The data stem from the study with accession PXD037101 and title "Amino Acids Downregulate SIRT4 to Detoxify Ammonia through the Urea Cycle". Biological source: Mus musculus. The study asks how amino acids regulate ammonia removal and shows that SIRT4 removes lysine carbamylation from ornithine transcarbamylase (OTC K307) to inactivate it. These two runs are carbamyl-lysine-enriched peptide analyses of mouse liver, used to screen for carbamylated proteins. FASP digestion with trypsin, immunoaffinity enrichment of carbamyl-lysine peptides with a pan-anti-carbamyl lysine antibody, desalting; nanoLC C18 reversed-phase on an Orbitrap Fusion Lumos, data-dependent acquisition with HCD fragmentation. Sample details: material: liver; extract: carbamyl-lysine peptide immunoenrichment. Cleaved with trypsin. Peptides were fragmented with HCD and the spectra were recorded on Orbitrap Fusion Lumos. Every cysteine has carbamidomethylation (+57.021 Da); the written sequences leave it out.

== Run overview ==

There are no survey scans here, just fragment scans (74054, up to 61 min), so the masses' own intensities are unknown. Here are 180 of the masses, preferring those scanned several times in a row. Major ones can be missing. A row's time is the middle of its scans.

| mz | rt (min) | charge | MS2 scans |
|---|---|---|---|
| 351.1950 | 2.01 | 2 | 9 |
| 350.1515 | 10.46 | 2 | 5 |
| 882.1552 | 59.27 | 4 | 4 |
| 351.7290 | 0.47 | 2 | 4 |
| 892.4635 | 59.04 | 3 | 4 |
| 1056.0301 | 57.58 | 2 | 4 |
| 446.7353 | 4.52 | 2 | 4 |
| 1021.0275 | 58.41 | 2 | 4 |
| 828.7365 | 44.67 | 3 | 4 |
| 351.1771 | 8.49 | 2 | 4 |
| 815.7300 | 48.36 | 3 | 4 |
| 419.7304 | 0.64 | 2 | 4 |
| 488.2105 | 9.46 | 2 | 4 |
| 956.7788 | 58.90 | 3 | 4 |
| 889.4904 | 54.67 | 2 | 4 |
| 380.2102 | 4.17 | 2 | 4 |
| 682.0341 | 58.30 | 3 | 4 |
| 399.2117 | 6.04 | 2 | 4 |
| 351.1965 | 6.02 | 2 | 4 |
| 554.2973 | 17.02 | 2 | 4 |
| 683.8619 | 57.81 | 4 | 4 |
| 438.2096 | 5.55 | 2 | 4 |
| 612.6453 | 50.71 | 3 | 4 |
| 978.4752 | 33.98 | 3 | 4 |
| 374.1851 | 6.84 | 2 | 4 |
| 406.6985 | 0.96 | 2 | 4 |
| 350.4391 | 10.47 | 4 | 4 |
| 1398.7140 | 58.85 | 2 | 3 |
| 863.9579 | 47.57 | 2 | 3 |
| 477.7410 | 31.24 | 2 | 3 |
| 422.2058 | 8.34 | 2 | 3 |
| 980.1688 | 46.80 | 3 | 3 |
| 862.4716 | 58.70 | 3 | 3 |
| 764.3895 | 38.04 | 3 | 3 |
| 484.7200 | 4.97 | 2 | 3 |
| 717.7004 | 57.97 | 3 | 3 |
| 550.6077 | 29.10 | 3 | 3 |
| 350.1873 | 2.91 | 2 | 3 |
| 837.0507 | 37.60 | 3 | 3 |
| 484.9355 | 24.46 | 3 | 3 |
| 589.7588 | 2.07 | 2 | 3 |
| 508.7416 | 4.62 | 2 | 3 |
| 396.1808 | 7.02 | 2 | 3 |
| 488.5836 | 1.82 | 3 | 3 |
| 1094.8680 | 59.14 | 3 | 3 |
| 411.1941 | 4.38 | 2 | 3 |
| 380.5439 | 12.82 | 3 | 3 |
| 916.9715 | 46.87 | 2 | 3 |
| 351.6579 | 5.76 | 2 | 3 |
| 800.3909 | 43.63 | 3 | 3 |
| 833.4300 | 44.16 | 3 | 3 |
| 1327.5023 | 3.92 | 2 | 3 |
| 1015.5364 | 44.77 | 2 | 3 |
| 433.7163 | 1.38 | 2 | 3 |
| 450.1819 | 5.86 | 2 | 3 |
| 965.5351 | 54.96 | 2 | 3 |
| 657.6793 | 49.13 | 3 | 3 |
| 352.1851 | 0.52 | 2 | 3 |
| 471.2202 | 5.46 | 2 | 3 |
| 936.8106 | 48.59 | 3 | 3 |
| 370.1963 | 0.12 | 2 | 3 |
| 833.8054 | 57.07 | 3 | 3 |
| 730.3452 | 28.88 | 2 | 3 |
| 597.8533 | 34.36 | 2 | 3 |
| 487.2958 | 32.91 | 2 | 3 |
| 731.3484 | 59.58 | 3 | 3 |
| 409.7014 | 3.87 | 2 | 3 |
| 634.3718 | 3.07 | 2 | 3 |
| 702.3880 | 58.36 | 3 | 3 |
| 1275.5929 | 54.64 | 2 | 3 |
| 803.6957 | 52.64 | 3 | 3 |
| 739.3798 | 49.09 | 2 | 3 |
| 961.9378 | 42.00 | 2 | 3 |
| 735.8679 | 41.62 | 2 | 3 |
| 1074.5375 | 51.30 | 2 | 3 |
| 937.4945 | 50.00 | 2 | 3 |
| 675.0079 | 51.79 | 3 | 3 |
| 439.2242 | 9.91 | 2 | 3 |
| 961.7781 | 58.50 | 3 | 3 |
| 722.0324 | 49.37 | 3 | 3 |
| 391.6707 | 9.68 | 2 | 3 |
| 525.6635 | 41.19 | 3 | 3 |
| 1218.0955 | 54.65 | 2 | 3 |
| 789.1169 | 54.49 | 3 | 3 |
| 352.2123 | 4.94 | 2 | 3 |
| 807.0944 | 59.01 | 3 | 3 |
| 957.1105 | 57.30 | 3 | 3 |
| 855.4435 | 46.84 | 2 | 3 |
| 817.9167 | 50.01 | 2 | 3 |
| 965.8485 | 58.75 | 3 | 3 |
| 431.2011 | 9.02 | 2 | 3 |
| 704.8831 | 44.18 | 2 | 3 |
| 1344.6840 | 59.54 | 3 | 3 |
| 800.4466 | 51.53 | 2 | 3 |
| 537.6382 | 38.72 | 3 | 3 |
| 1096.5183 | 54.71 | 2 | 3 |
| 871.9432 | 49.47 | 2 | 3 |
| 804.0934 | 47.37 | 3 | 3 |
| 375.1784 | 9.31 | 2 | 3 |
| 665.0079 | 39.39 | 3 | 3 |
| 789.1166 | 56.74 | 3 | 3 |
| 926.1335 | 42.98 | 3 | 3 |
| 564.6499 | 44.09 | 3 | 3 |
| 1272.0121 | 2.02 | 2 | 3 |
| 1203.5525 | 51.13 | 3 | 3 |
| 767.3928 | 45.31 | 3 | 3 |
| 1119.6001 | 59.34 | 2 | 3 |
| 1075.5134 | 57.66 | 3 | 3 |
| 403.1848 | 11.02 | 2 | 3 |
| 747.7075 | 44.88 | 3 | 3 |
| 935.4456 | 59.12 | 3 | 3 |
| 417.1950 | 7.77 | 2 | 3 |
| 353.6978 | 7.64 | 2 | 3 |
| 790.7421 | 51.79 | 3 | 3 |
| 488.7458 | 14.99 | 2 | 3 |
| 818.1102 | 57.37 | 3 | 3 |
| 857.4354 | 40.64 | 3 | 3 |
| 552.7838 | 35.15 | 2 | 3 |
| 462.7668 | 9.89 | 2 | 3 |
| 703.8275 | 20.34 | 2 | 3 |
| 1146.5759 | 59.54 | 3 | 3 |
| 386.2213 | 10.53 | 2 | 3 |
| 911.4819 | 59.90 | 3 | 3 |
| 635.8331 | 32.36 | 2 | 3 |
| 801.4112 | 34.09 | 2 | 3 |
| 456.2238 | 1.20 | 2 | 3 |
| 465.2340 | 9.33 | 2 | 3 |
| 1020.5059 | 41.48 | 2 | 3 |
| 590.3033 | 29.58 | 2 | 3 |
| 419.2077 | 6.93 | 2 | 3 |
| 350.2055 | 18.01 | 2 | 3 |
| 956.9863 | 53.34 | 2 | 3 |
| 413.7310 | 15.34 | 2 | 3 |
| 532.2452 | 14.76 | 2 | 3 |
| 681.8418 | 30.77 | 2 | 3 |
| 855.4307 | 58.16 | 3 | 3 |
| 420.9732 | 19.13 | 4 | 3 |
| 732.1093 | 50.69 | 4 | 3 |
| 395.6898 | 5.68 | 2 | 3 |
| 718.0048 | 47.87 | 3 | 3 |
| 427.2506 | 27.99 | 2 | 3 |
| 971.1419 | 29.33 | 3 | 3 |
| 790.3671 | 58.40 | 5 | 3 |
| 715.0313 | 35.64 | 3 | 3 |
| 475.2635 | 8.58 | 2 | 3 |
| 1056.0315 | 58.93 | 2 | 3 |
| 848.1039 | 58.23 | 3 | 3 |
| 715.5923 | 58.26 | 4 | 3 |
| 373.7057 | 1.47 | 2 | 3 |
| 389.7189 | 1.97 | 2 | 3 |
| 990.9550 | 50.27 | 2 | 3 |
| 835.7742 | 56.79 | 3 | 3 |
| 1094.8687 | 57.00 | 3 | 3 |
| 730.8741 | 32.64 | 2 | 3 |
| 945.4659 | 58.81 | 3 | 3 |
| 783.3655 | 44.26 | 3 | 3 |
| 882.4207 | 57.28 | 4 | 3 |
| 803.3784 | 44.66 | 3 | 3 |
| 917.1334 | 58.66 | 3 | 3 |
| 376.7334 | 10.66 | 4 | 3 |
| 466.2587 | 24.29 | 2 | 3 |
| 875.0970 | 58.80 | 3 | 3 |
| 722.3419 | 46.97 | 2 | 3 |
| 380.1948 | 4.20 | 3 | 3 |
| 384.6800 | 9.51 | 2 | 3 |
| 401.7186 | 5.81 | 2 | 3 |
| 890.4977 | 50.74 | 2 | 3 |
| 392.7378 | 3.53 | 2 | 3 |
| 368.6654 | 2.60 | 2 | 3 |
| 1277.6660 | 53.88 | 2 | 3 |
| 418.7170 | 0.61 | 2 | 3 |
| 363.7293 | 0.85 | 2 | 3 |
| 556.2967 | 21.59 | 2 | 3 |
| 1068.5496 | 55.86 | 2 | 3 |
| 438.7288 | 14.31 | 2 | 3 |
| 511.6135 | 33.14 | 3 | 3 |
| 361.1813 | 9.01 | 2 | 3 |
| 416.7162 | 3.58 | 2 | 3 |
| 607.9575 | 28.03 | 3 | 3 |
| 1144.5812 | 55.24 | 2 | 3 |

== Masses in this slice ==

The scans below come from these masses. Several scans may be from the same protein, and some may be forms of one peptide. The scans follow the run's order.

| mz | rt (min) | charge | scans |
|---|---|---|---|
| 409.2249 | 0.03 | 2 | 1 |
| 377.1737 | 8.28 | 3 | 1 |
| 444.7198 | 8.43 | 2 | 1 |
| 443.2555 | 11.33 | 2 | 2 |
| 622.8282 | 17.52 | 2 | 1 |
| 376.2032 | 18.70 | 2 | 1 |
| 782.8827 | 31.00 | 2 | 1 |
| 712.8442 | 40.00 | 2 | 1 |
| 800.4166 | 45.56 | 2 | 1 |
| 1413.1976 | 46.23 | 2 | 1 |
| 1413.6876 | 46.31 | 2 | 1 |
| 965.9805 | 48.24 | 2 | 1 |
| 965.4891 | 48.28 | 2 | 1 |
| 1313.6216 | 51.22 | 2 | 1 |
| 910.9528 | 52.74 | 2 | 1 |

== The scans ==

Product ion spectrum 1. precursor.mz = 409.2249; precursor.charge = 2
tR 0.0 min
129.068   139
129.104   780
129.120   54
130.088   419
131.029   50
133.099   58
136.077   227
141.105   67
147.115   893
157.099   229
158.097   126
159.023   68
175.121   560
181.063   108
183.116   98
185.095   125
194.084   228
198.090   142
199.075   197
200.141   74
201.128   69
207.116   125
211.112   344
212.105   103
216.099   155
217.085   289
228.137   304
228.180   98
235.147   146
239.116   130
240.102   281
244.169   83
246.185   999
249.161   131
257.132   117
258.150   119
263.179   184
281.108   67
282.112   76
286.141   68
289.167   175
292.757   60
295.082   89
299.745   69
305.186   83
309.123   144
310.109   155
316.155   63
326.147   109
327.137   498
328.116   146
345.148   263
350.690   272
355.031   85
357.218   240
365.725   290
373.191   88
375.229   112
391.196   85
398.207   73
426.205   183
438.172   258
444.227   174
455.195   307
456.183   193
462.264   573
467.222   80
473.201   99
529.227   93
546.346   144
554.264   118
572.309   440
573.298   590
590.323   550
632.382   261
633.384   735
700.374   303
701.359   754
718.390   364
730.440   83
First choice: VQQSEVK
Confidence in the match: 98%
Fragment assignments: 129.104 -> y1-H2O; 130.088 -> y1-NH3; 147.115 -> y1; 200.141 -> a2; 211.112 -> b2-NH3; 228.137 -> b2; 246.185 -> y2; 316.155 -> int(SEV); 350.690 -> y6-H2O(2+); 357.218 -> y3-H2O; 375.229 -> y3; 426.205 -> b4-NH3; 462.264 -> y4; 554.264 -> b5-H2O; 572.309 -> y5-H2O; 573.298 -> y5-NH3; 590.323 -> y5; 700.374 -> y6-H2O; 701.359 -> y6-NH3; 718.390 -> y6

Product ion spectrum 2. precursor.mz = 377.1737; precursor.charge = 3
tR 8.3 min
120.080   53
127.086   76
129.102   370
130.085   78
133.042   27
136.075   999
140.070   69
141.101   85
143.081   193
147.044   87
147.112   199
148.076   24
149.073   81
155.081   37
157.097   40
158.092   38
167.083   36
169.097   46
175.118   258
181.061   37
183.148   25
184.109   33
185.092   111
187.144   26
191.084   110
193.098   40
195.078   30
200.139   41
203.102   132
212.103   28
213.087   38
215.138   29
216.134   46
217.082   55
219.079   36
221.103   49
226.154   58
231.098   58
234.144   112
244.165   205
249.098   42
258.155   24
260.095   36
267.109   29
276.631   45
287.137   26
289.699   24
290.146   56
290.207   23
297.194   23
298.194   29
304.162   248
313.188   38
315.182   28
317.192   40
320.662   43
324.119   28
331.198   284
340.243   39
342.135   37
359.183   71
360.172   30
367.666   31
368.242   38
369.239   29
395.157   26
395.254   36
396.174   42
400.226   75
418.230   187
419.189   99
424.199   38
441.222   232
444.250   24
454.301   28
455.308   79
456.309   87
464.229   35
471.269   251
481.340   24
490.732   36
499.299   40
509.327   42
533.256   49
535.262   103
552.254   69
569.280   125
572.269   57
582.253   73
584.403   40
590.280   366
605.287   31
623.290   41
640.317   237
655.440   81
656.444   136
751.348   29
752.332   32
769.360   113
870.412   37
First choice: MQTEAQHER
Confidence in the match: 99%
Fragment assignments: 158.092 -> y1-NH3; 175.118 -> y1; 276.631 -> y4-NH3(2+); 287.137 -> y2-NH3; 304.162 -> y2; 320.662 -> y5(2+); 424.199 -> y3-NH3; 441.222 -> y3; 490.732 -> y8-H2O(2+); 552.254 -> y4-NH3; 569.280 -> y4; 623.290 -> y5-NH3; 640.317 -> y5; 751.348 -> y6-H2O; 752.332 -> y6-NH3; 769.360 -> y6; 870.412 -> y7

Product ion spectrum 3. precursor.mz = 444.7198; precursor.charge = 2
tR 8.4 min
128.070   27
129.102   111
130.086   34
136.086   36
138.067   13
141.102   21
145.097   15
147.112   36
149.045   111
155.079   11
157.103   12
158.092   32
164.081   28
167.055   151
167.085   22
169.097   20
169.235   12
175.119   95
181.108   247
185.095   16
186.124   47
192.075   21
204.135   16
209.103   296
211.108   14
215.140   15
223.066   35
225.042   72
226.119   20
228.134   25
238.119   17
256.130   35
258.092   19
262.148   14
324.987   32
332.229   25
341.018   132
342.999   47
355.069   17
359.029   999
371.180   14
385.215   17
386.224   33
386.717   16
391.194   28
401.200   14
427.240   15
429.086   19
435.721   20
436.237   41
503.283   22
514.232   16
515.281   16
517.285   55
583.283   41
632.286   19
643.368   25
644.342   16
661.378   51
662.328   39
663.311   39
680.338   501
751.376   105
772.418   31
First choice: HAPSAYSR
Confidence in the match: 95%
Fragment assignments: 158.092 -> y1-NH3; 175.119 -> y1; 181.108 -> a2; 209.103 -> b2; 238.119 -> int(APS-H2O); 256.130 -> int(APS); 262.148 -> y2; 435.721 -> precursor-H2O(2+); 583.283 -> y5; 662.328 -> y6-H2O; 663.311 -> y6-NH3; 680.338 -> y6; 751.376 -> y7

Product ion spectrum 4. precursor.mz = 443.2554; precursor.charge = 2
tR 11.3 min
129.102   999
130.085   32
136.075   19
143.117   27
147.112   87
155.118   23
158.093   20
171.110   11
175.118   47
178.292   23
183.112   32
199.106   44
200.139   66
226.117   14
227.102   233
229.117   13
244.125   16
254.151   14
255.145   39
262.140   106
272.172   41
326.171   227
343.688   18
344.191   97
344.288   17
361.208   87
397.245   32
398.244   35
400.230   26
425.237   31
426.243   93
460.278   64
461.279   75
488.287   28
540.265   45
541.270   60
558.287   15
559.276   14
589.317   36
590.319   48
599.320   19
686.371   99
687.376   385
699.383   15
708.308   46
First choice: AKPEVVDK
Confidence in the match: 99%
Fragment assignments: 129.102 -> y1-H2O; 130.085 -> y1-NH3; 147.112 -> y1; 183.112 -> b2-NH3; 200.139 -> b2; 244.125 -> y2-H2O; 254.151 -> b5-H2O(2+); 262.140 -> y2; 326.171 -> int(PEV); 343.688 -> y6(2+); 361.208 -> y3; 425.237 -> int(PEVV); 460.278 -> y4; 540.265 -> int(PEVVD); 589.317 -> y5; 686.371 -> y6

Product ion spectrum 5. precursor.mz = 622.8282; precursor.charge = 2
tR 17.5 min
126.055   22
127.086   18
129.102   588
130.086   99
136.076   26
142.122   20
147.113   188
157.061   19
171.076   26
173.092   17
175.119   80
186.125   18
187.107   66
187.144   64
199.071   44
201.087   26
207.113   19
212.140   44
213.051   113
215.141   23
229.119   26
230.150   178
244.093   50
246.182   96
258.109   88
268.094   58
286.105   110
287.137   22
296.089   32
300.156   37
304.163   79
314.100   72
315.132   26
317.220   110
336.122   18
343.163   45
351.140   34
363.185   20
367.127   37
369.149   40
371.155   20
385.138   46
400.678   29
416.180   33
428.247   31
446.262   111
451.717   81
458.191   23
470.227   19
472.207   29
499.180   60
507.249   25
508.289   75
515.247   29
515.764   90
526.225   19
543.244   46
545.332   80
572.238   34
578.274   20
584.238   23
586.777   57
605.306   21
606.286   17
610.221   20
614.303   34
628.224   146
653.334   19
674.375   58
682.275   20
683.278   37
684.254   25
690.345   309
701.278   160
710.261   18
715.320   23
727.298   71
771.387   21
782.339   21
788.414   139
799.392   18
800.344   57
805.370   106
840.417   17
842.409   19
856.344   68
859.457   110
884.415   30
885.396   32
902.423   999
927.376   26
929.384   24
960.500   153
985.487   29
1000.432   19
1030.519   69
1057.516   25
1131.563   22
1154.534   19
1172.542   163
First choice: ITKPDGTVEER
Confidence in the match: 99%
Fragment assignments: 175.119 -> y1; 187.144 -> a2; 215.141 -> b2; 287.137 -> y2-NH3; 304.163 -> y2; 371.155 -> int(PDGT); 416.180 -> y3-NH3; 451.717 -> y8(2+); 470.227 -> int(PDGTV); 507.249 -> y9-NH3(2+); 515.247 -> y4-NH3; 515.764 -> y9(2+); 690.345 -> y6; 805.370 -> y7; 884.415 -> y8-H2O; 885.396 -> y8-NH3; 902.423 -> y8; 1030.519 -> y9; 1131.563 -> y10

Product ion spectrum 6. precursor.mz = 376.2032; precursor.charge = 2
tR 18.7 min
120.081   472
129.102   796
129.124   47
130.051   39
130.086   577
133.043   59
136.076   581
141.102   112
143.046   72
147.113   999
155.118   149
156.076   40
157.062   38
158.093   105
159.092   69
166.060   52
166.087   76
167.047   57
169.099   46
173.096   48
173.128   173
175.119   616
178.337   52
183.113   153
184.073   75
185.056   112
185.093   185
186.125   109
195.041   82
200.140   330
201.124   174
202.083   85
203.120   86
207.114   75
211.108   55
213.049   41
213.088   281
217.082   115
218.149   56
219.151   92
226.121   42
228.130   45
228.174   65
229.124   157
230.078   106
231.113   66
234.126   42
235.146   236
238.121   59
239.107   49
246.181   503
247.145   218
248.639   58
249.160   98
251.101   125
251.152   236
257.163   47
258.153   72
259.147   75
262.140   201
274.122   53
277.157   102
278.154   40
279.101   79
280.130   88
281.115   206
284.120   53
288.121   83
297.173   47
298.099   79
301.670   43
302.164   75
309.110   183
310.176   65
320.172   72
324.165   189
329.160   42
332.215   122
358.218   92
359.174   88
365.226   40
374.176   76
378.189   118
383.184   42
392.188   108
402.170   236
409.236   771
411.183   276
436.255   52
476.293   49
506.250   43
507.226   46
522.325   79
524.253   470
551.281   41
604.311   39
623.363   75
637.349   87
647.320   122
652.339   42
First choice: VTDAFAK
Confidence in the match: 90%
Fragment assignments: 120.081 -> F immonium; 129.102 -> y1-H2O; 130.086 -> y1-NH3; 147.113 -> y1; 173.128 -> a2; 183.113 -> b2-H2O; 200.140 -> y2-H2O; 201.124 -> b2; 218.149 -> y2; 436.255 -> y4; 551.281 -> y5

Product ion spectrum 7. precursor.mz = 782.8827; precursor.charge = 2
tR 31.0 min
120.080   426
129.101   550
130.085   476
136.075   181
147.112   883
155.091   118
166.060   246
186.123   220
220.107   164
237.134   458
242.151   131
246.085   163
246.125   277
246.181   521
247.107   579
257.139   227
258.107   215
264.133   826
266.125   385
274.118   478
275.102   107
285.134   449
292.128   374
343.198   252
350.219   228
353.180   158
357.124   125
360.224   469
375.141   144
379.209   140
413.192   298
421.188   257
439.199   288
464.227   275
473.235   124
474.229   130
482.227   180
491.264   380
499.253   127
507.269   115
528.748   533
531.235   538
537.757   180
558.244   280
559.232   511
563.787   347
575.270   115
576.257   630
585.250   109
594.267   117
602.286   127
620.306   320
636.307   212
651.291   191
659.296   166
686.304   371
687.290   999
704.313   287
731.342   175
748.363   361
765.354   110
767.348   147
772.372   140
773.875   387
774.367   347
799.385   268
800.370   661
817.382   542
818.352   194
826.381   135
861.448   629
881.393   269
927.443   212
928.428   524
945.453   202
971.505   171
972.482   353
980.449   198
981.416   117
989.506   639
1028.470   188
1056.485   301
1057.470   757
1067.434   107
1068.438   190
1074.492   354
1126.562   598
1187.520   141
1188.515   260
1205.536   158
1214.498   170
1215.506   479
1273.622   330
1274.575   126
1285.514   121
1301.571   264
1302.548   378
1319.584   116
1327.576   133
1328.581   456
First choice: QYFHQLQEMNVK
Confidence in the match: 99%
Fragment assignments: 120.080 -> F immonium; 129.101 -> y1-H2O; 130.085 -> y1-NH3; 136.075 -> Y immonium; 147.112 -> y1; 242.151 -> int(QL); 246.181 -> y2; 257.139 -> int(FH-CO); 258.107 -> int(QE); 264.133 -> a2; 266.125 -> int(HQ); 274.118 -> b2-H2O; 275.102 -> b2-NH3; 285.134 -> int(FH); 292.128 -> b2; 343.198 -> y3-NH3; 360.224 -> y3; 379.209 -> int(HQL); 413.192 -> int(FHQ); 421.188 -> b3-H2O; 439.199 -> b3; 464.227 -> b7-H2O(2+); 473.235 -> b7(2+); 491.264 -> y4; 499.253 -> int(QLQE); 507.269 -> int(HQLQ); 528.748 -> b8-H2O(2+); 537.757 -> b8(2+); 558.244 -> b4-H2O; 559.232 -> b4-NH3; 563.787 -> y9(2+); 576.257 -> b4; 594.267 -> b9-H2O(2+); 620.306 -> y5; 651.291 -> b10-H2O(2+); 686.304 -> b5-H2O; 687.290 -> b5-NH3; 704.313 -> b5; 731.342 -> y6-NH3; 748.363 -> y6; 773.875 -> precursor-H2O(2+); 774.367 -> precursor-NH3(2+); 799.385 -> b6-H2O; 800.370 -> b6-NH3; 861.448 -> y7; 927.443 -> b7-H2O; 928.428 -> b7-NH3; 945.453 -> b7; 971.505 -> y8-H2O; 972.482 -> y8-NH3; 989.506 -> y8; 1056.485 -> b8-H2O; 1057.470 -> b8-NH3; 1074.492 -> b8; 1126.562 -> y9; 1187.520 -> b9-H2O; 1188.515 -> b9-NH3; 1205.536 -> b9; 1273.622 -> y10; 1301.571 -> b10-H2O; 1302.548 -> b10-NH3; 1319.584 -> b10

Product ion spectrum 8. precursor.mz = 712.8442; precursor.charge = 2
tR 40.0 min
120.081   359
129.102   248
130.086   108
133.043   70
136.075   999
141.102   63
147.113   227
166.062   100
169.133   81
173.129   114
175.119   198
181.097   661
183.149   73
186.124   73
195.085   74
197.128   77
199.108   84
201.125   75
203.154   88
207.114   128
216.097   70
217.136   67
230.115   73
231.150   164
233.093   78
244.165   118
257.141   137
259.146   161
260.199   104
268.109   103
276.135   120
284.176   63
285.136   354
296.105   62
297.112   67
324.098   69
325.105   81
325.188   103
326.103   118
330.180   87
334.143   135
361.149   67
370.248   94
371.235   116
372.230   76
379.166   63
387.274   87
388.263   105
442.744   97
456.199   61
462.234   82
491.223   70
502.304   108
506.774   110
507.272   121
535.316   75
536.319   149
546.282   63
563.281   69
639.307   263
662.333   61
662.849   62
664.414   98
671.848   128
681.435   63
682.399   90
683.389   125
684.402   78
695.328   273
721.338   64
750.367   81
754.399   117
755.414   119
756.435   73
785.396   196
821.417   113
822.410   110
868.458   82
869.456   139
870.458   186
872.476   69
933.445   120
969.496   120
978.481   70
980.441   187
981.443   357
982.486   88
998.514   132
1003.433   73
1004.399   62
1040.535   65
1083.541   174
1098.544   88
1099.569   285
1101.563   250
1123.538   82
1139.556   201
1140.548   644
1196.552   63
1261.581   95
First choice: FHGNFGFDDLVR picked at isotope +1
Confidence in the match: 80%
Fragment assignments: 120.081 -> F immonium; 175.119 -> y1; 257.141 -> a2; 285.136 -> b2; 370.248 -> y3-NH3; 387.274 -> y3; 456.199 -> b4; 502.304 -> y4; 821.417 -> y7; 1139.556 -> y10

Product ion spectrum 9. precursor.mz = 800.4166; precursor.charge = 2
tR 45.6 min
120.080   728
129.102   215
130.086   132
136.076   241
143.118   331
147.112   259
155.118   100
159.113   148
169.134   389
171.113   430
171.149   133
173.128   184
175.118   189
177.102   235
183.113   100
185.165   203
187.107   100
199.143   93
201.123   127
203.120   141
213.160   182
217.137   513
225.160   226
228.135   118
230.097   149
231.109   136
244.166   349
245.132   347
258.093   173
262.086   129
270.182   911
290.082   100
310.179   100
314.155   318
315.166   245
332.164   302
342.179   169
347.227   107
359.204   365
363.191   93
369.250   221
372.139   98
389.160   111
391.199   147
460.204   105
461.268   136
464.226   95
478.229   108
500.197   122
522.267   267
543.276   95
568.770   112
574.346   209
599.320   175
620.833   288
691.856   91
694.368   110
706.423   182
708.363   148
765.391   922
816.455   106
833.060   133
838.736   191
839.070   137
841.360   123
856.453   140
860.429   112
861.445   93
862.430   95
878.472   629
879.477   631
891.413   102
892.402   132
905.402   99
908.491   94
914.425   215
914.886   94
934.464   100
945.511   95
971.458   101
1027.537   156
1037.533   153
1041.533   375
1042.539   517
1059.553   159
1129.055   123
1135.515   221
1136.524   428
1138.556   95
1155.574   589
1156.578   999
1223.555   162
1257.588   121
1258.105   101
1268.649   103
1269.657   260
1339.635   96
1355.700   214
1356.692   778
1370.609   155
First choice: LMSINYLGSVYPSR
Confidence in the match: 99%
Fragment assignments: 136.076 -> Y immonium; 175.118 -> y1; 217.137 -> a2; 245.132 -> b2; 314.155 -> b3-H2O; 315.166 -> int(SIN); 332.164 -> b3; 342.179 -> y3-NH3; 359.204 -> y3; 391.199 -> int(INY); 478.229 -> int(SINY); 522.267 -> y4; 708.363 -> y6; 765.391 -> y7; 861.445 -> y8-NH3; 878.472 -> y8; 879.477 -> y8 M+1; 1041.533 -> y9; 1138.556 -> y10-NH3; 1155.574 -> y10; 1268.649 -> y11; 1355.700 -> y12

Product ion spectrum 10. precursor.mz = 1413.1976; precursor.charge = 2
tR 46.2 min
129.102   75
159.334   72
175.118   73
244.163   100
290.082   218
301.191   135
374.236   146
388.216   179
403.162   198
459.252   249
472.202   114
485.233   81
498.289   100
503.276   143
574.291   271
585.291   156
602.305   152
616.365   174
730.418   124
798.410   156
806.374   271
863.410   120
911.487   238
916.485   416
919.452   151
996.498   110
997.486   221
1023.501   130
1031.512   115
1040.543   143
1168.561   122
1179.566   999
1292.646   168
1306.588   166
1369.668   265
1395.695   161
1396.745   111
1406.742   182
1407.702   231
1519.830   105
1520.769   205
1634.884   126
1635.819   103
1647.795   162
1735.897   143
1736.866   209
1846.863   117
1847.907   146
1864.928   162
First choice: AKCELSSSVQTDINLPYLTMDASGPK
Confidence in the match: 90%
Fragment assignments: 129.102 -> y1-H2O; 244.163 -> y2; 301.191 -> y3; 388.216 -> y4; 403.162 -> int(CEL); 459.252 -> y5; 574.291 -> y6; 602.305 -> b5; 806.374 -> y8; 863.410 -> b16-H2O(2+); 919.452 -> y9; 1179.566 -> y11; 1292.646 -> y12; 1306.588 -> b12; 1846.863 -> y17-NH3

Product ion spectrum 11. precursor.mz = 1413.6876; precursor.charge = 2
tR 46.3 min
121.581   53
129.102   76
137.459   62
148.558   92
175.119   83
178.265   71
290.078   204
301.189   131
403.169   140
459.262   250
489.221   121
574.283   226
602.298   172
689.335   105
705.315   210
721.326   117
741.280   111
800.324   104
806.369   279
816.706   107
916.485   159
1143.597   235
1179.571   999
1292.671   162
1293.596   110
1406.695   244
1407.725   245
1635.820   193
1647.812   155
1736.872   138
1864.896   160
Relative to scan 10, the neutral mass is about 0.98 Da heavier. Shared peaks include that scan's b5, y3, y5, y6, y8, y11 and y12.
First choice: AKCELSSSVQTDIN(+0.98)LPYLTMDASGPK
Confidence in the match: 70%
Other contenders: AKCELSSSVQTDINLPYLTMDASGPK picked at isotope +1, 10%; AKCELSSSVQ(+0.98)TDINLPYLTMDASGPK, 10%
Fragment assignments for the first candidate: 129.102 -> y1-H2O; 301.189 -> y3; 403.169 -> int(CEL); 459.262 -> y5; 489.221 -> b4; 574.283 -> y6; 602.298 -> b5; 689.335 -> b6; 705.315 -> y7; 721.326 -> int(PYLTMD); 806.369 -> y8; 1179.571 -> y11; 1292.671 -> y12; 1635.820 -> y15; 1647.812 -> b15; 1736.872 -> y16; 1864.896 -> y17

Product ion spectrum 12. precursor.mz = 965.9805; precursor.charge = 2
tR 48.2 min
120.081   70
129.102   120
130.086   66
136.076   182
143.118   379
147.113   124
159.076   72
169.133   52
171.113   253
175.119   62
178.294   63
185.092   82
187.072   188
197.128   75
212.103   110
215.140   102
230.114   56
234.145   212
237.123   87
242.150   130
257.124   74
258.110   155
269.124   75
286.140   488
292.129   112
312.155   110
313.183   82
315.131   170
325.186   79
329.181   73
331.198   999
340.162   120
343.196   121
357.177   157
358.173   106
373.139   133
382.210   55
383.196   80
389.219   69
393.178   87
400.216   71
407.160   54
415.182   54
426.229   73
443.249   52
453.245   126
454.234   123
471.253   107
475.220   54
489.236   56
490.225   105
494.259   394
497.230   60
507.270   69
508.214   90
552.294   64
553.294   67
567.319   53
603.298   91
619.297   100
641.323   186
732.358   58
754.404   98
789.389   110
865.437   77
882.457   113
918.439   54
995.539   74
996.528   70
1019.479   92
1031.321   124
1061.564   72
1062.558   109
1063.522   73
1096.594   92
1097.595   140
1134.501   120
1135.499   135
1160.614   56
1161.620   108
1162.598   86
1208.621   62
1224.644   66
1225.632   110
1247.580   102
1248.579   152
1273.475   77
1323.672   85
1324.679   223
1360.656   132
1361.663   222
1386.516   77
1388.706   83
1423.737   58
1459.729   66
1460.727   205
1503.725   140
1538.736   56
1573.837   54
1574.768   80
First choice: GIDAADYQTIQ(+0.98)IFYPSK
Confidence in the match: 55%
Other contenders: GIDAADYQ(+0.98)TIQIFYPSK, 35%
Positional isomers that this scan does not fully resolve.
Fragment assignments for the first candidate: 120.081 -> F immonium; 129.102 -> y1-H2O; 130.086 -> y1-NH3; 136.076 -> Y immonium; 143.118 -> a2; 147.113 -> y1; 171.113 -> b2; 234.145 -> y2; 258.110 -> int(DAA); 286.140 -> b3; 313.183 -> y3-H2O; 325.186 -> int(QTI-H2O); 329.181 -> a4; 331.198 -> y3; 343.196 -> int(QTI); 357.177 -> b4; 393.178 -> int(YQT); 494.259 -> y4; 641.323 -> y5; 754.404 -> y6; 865.437 -> y7-H2O; 996.528 -> y8; 1097.595 -> y9; 1208.621 -> y10-NH3; 1225.632 -> y10; 1388.706 -> y11; 1503.725 -> y12; 1574.768 -> y13

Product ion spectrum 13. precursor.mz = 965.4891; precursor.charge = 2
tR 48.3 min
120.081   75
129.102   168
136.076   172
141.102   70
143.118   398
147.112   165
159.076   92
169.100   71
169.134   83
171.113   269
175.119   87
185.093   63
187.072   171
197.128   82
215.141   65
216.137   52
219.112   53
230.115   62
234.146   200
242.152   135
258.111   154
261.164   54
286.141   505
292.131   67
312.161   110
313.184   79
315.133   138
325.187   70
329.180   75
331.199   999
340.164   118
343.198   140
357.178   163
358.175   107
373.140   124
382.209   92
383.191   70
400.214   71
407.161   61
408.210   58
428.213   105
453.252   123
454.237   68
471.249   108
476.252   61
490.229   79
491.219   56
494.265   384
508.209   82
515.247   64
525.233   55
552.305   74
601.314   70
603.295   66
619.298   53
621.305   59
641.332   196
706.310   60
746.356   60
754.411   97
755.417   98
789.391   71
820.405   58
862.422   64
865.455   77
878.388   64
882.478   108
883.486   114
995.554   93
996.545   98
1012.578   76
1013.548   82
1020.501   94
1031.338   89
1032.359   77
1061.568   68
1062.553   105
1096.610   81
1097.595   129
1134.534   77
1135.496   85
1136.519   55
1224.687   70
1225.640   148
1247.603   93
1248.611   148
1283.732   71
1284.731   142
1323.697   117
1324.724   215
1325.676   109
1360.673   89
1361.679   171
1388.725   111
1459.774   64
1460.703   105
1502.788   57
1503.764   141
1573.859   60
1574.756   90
First choice: GIDAADYQTIQIFYPSK
Confidence in the match: 90%
Fragment assignments: 120.081 -> F immonium; 129.102 -> y1-H2O; 136.076 -> Y immonium; 143.118 -> a2; 147.112 -> y1; 171.113 -> b2; 216.137 -> y2-H2O; 234.146 -> y2; 258.111 -> int(DAA); 286.141 -> b3; 313.184 -> y3-H2O; 325.187 -> int(QTI-H2O); 329.180 -> a4; 331.199 -> y3; 343.198 -> int(QTI); 357.178 -> b4; 373.140 -> int(DAAD); 428.213 -> b5; 476.252 -> y4-H2O; 494.265 -> y4; 508.209 -> int(DYQT); 525.233 -> b6-H2O; 641.332 -> y5; 706.310 -> b7; 754.411 -> y6; 865.455 -> y7-NH3; 882.478 -> y7; 883.486 -> y7 M+1; 995.554 -> y8; 1096.610 -> y9

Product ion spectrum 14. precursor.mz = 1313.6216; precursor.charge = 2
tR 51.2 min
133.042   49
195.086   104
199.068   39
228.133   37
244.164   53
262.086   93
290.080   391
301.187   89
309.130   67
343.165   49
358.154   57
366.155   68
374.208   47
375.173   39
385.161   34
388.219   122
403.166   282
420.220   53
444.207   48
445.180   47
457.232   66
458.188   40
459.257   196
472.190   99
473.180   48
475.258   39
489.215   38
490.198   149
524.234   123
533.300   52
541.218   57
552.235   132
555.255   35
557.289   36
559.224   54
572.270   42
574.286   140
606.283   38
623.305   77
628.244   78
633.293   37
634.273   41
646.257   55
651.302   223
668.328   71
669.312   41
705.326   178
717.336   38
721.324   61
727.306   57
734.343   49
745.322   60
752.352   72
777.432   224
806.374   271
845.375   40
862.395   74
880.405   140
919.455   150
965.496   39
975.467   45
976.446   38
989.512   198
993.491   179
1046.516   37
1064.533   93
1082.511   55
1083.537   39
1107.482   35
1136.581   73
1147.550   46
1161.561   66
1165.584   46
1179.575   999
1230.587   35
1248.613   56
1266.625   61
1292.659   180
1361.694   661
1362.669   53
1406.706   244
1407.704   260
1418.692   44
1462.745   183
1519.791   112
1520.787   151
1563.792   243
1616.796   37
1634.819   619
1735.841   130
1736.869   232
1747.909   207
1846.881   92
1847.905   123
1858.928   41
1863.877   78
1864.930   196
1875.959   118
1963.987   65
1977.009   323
Compared with scan 10, the neutral mass is about 199.15 Da lighter. Recurring here: scan 10's y3, y4, y5, y6, y8, y9, y11 and y12.
First choice: CELSSSVQTDINLPYLTMDASGPK
Confidence in the match: 99%
Fragment assignments: 133.042 -> a1; 228.133 -> int(VQ); 244.164 -> y2; 262.086 -> a2; 290.080 -> b2; 301.187 -> y3; 374.208 -> int(LPY); 375.173 -> a3; 385.161 -> b3-H2O; 388.219 -> y4; 403.166 -> b3; 444.207 -> int(VQTD); 459.257 -> y5; 472.190 -> b4-H2O; 475.258 -> int(PYLT); 490.198 -> b4; 559.224 -> b5-H2O; 574.286 -> y6; 646.257 -> b6-H2O; 705.326 -> y7; 721.324 -> int(PYLTMD); 745.322 -> b7-H2O; 806.374 -> y8; 919.455 -> y9; 1082.511 -> y10; 1107.482 -> b10; 1161.561 -> y11-H2O; 1179.575 -> y11; 1292.659 -> y12; 1406.706 -> y13; 1407.704 -> y13 M+1; 1519.791 -> y14; 1520.787 -> y14 M+1; 1616.796 -> y15-H2O; 1634.819 -> y15; 1735.841 -> y16; 1846.881 -> y17-NH3

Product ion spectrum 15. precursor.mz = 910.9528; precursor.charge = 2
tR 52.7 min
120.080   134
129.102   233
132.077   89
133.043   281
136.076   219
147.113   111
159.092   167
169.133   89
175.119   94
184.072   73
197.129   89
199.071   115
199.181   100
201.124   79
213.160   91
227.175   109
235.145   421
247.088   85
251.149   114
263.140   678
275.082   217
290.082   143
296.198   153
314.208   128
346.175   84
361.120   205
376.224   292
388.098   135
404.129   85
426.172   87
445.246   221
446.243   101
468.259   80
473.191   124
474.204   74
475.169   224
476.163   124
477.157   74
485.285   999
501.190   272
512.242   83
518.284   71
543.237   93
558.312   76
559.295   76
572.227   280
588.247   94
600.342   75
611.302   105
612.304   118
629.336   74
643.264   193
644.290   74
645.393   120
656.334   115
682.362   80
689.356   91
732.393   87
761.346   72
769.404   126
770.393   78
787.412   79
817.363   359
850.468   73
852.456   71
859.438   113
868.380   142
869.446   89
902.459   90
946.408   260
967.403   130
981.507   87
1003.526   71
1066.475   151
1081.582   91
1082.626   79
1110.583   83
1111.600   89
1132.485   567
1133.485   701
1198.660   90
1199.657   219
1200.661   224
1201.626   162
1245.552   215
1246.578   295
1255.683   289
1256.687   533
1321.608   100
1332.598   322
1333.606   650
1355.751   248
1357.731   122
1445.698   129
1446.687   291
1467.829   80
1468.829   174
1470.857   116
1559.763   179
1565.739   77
First choice: YVLLSIWEGCDPVNR
Confidence in the match: 99%
Fragment assignments: 133.043 -> C(cam) immonium; 136.076 -> Y immonium; 159.092 -> W immonium; 175.119 -> y1; 235.145 -> a2; 263.140 -> b2; 296.198 -> int(LLS-H2O); 314.208 -> int(LLS); 376.224 -> b3; 468.259 -> y4-NH3; 485.285 -> y4; 817.363 -> y7; 946.408 -> y8; 1132.485 -> y9; 1133.485 -> y9 M+1; 1332.598 -> y11; 1445.698 -> y12

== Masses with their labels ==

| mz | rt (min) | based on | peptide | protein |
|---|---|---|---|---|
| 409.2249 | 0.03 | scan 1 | VQQSEVK | Plin2 |
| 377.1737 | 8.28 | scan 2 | MQTEAQHER | Taok3 |
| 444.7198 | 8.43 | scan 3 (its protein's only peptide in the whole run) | HAPSAYSR | Elmo3 (rests on one peptide) |
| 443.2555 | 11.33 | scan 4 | AKPEVVDK | Kdsr |
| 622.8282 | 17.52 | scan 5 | ITKPDGTVEER | Hax1 |
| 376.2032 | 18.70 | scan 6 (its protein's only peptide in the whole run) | VTDAFAK | Aftph (rests on one peptide) |
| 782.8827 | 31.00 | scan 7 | QYFHQLQEMNVK | Lrpprc |
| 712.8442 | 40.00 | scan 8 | FHGNFGFDDLVR picked at isotope +1 (uncertain) | Hax1, if the peptide is right |
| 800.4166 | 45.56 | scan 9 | LMSINYLGSVYPSR | Kdsr |
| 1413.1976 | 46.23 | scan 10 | AKCELSSSVQTDINLPYLTMDASGPK | Hspa9 |
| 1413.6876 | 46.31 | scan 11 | AKCELSSSVQTDIN(+0.98)LPYLTMDASGPK (modification uncertain) | Hspa9 |
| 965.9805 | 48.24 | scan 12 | GIDAADYQTIQ(+0.98)IFYPSK (site uncertain) | Prep |
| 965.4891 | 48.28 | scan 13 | GIDAADYQTIQIFYPSK | Prep |
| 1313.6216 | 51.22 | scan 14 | CELSSSVQTDINLPYLTMDASGPK | Hspa9 |
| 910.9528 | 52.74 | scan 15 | YVLLSIWEGCDPVNR | Prep |

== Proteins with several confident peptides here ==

- Scans 4 and 9: 2 peptides of 3-ketodihydrosphingosine reductase (Kdsr, Q6GV12). These scans cover residues 141-154 and 323-330 of its 332 residues.
- Scans 10, 11 and 14: 2 peptides of Stress-70 protein, mitochondrial (Hspa9, P38647). These scans cover residues 315-340 of its 679 residues.
- Scans 12, 13 and 15: 2 peptides of Prolyl endopeptidase (Prep, Q9QUR6). These scans cover residues 246-260 and 429-445 of its 710 residues.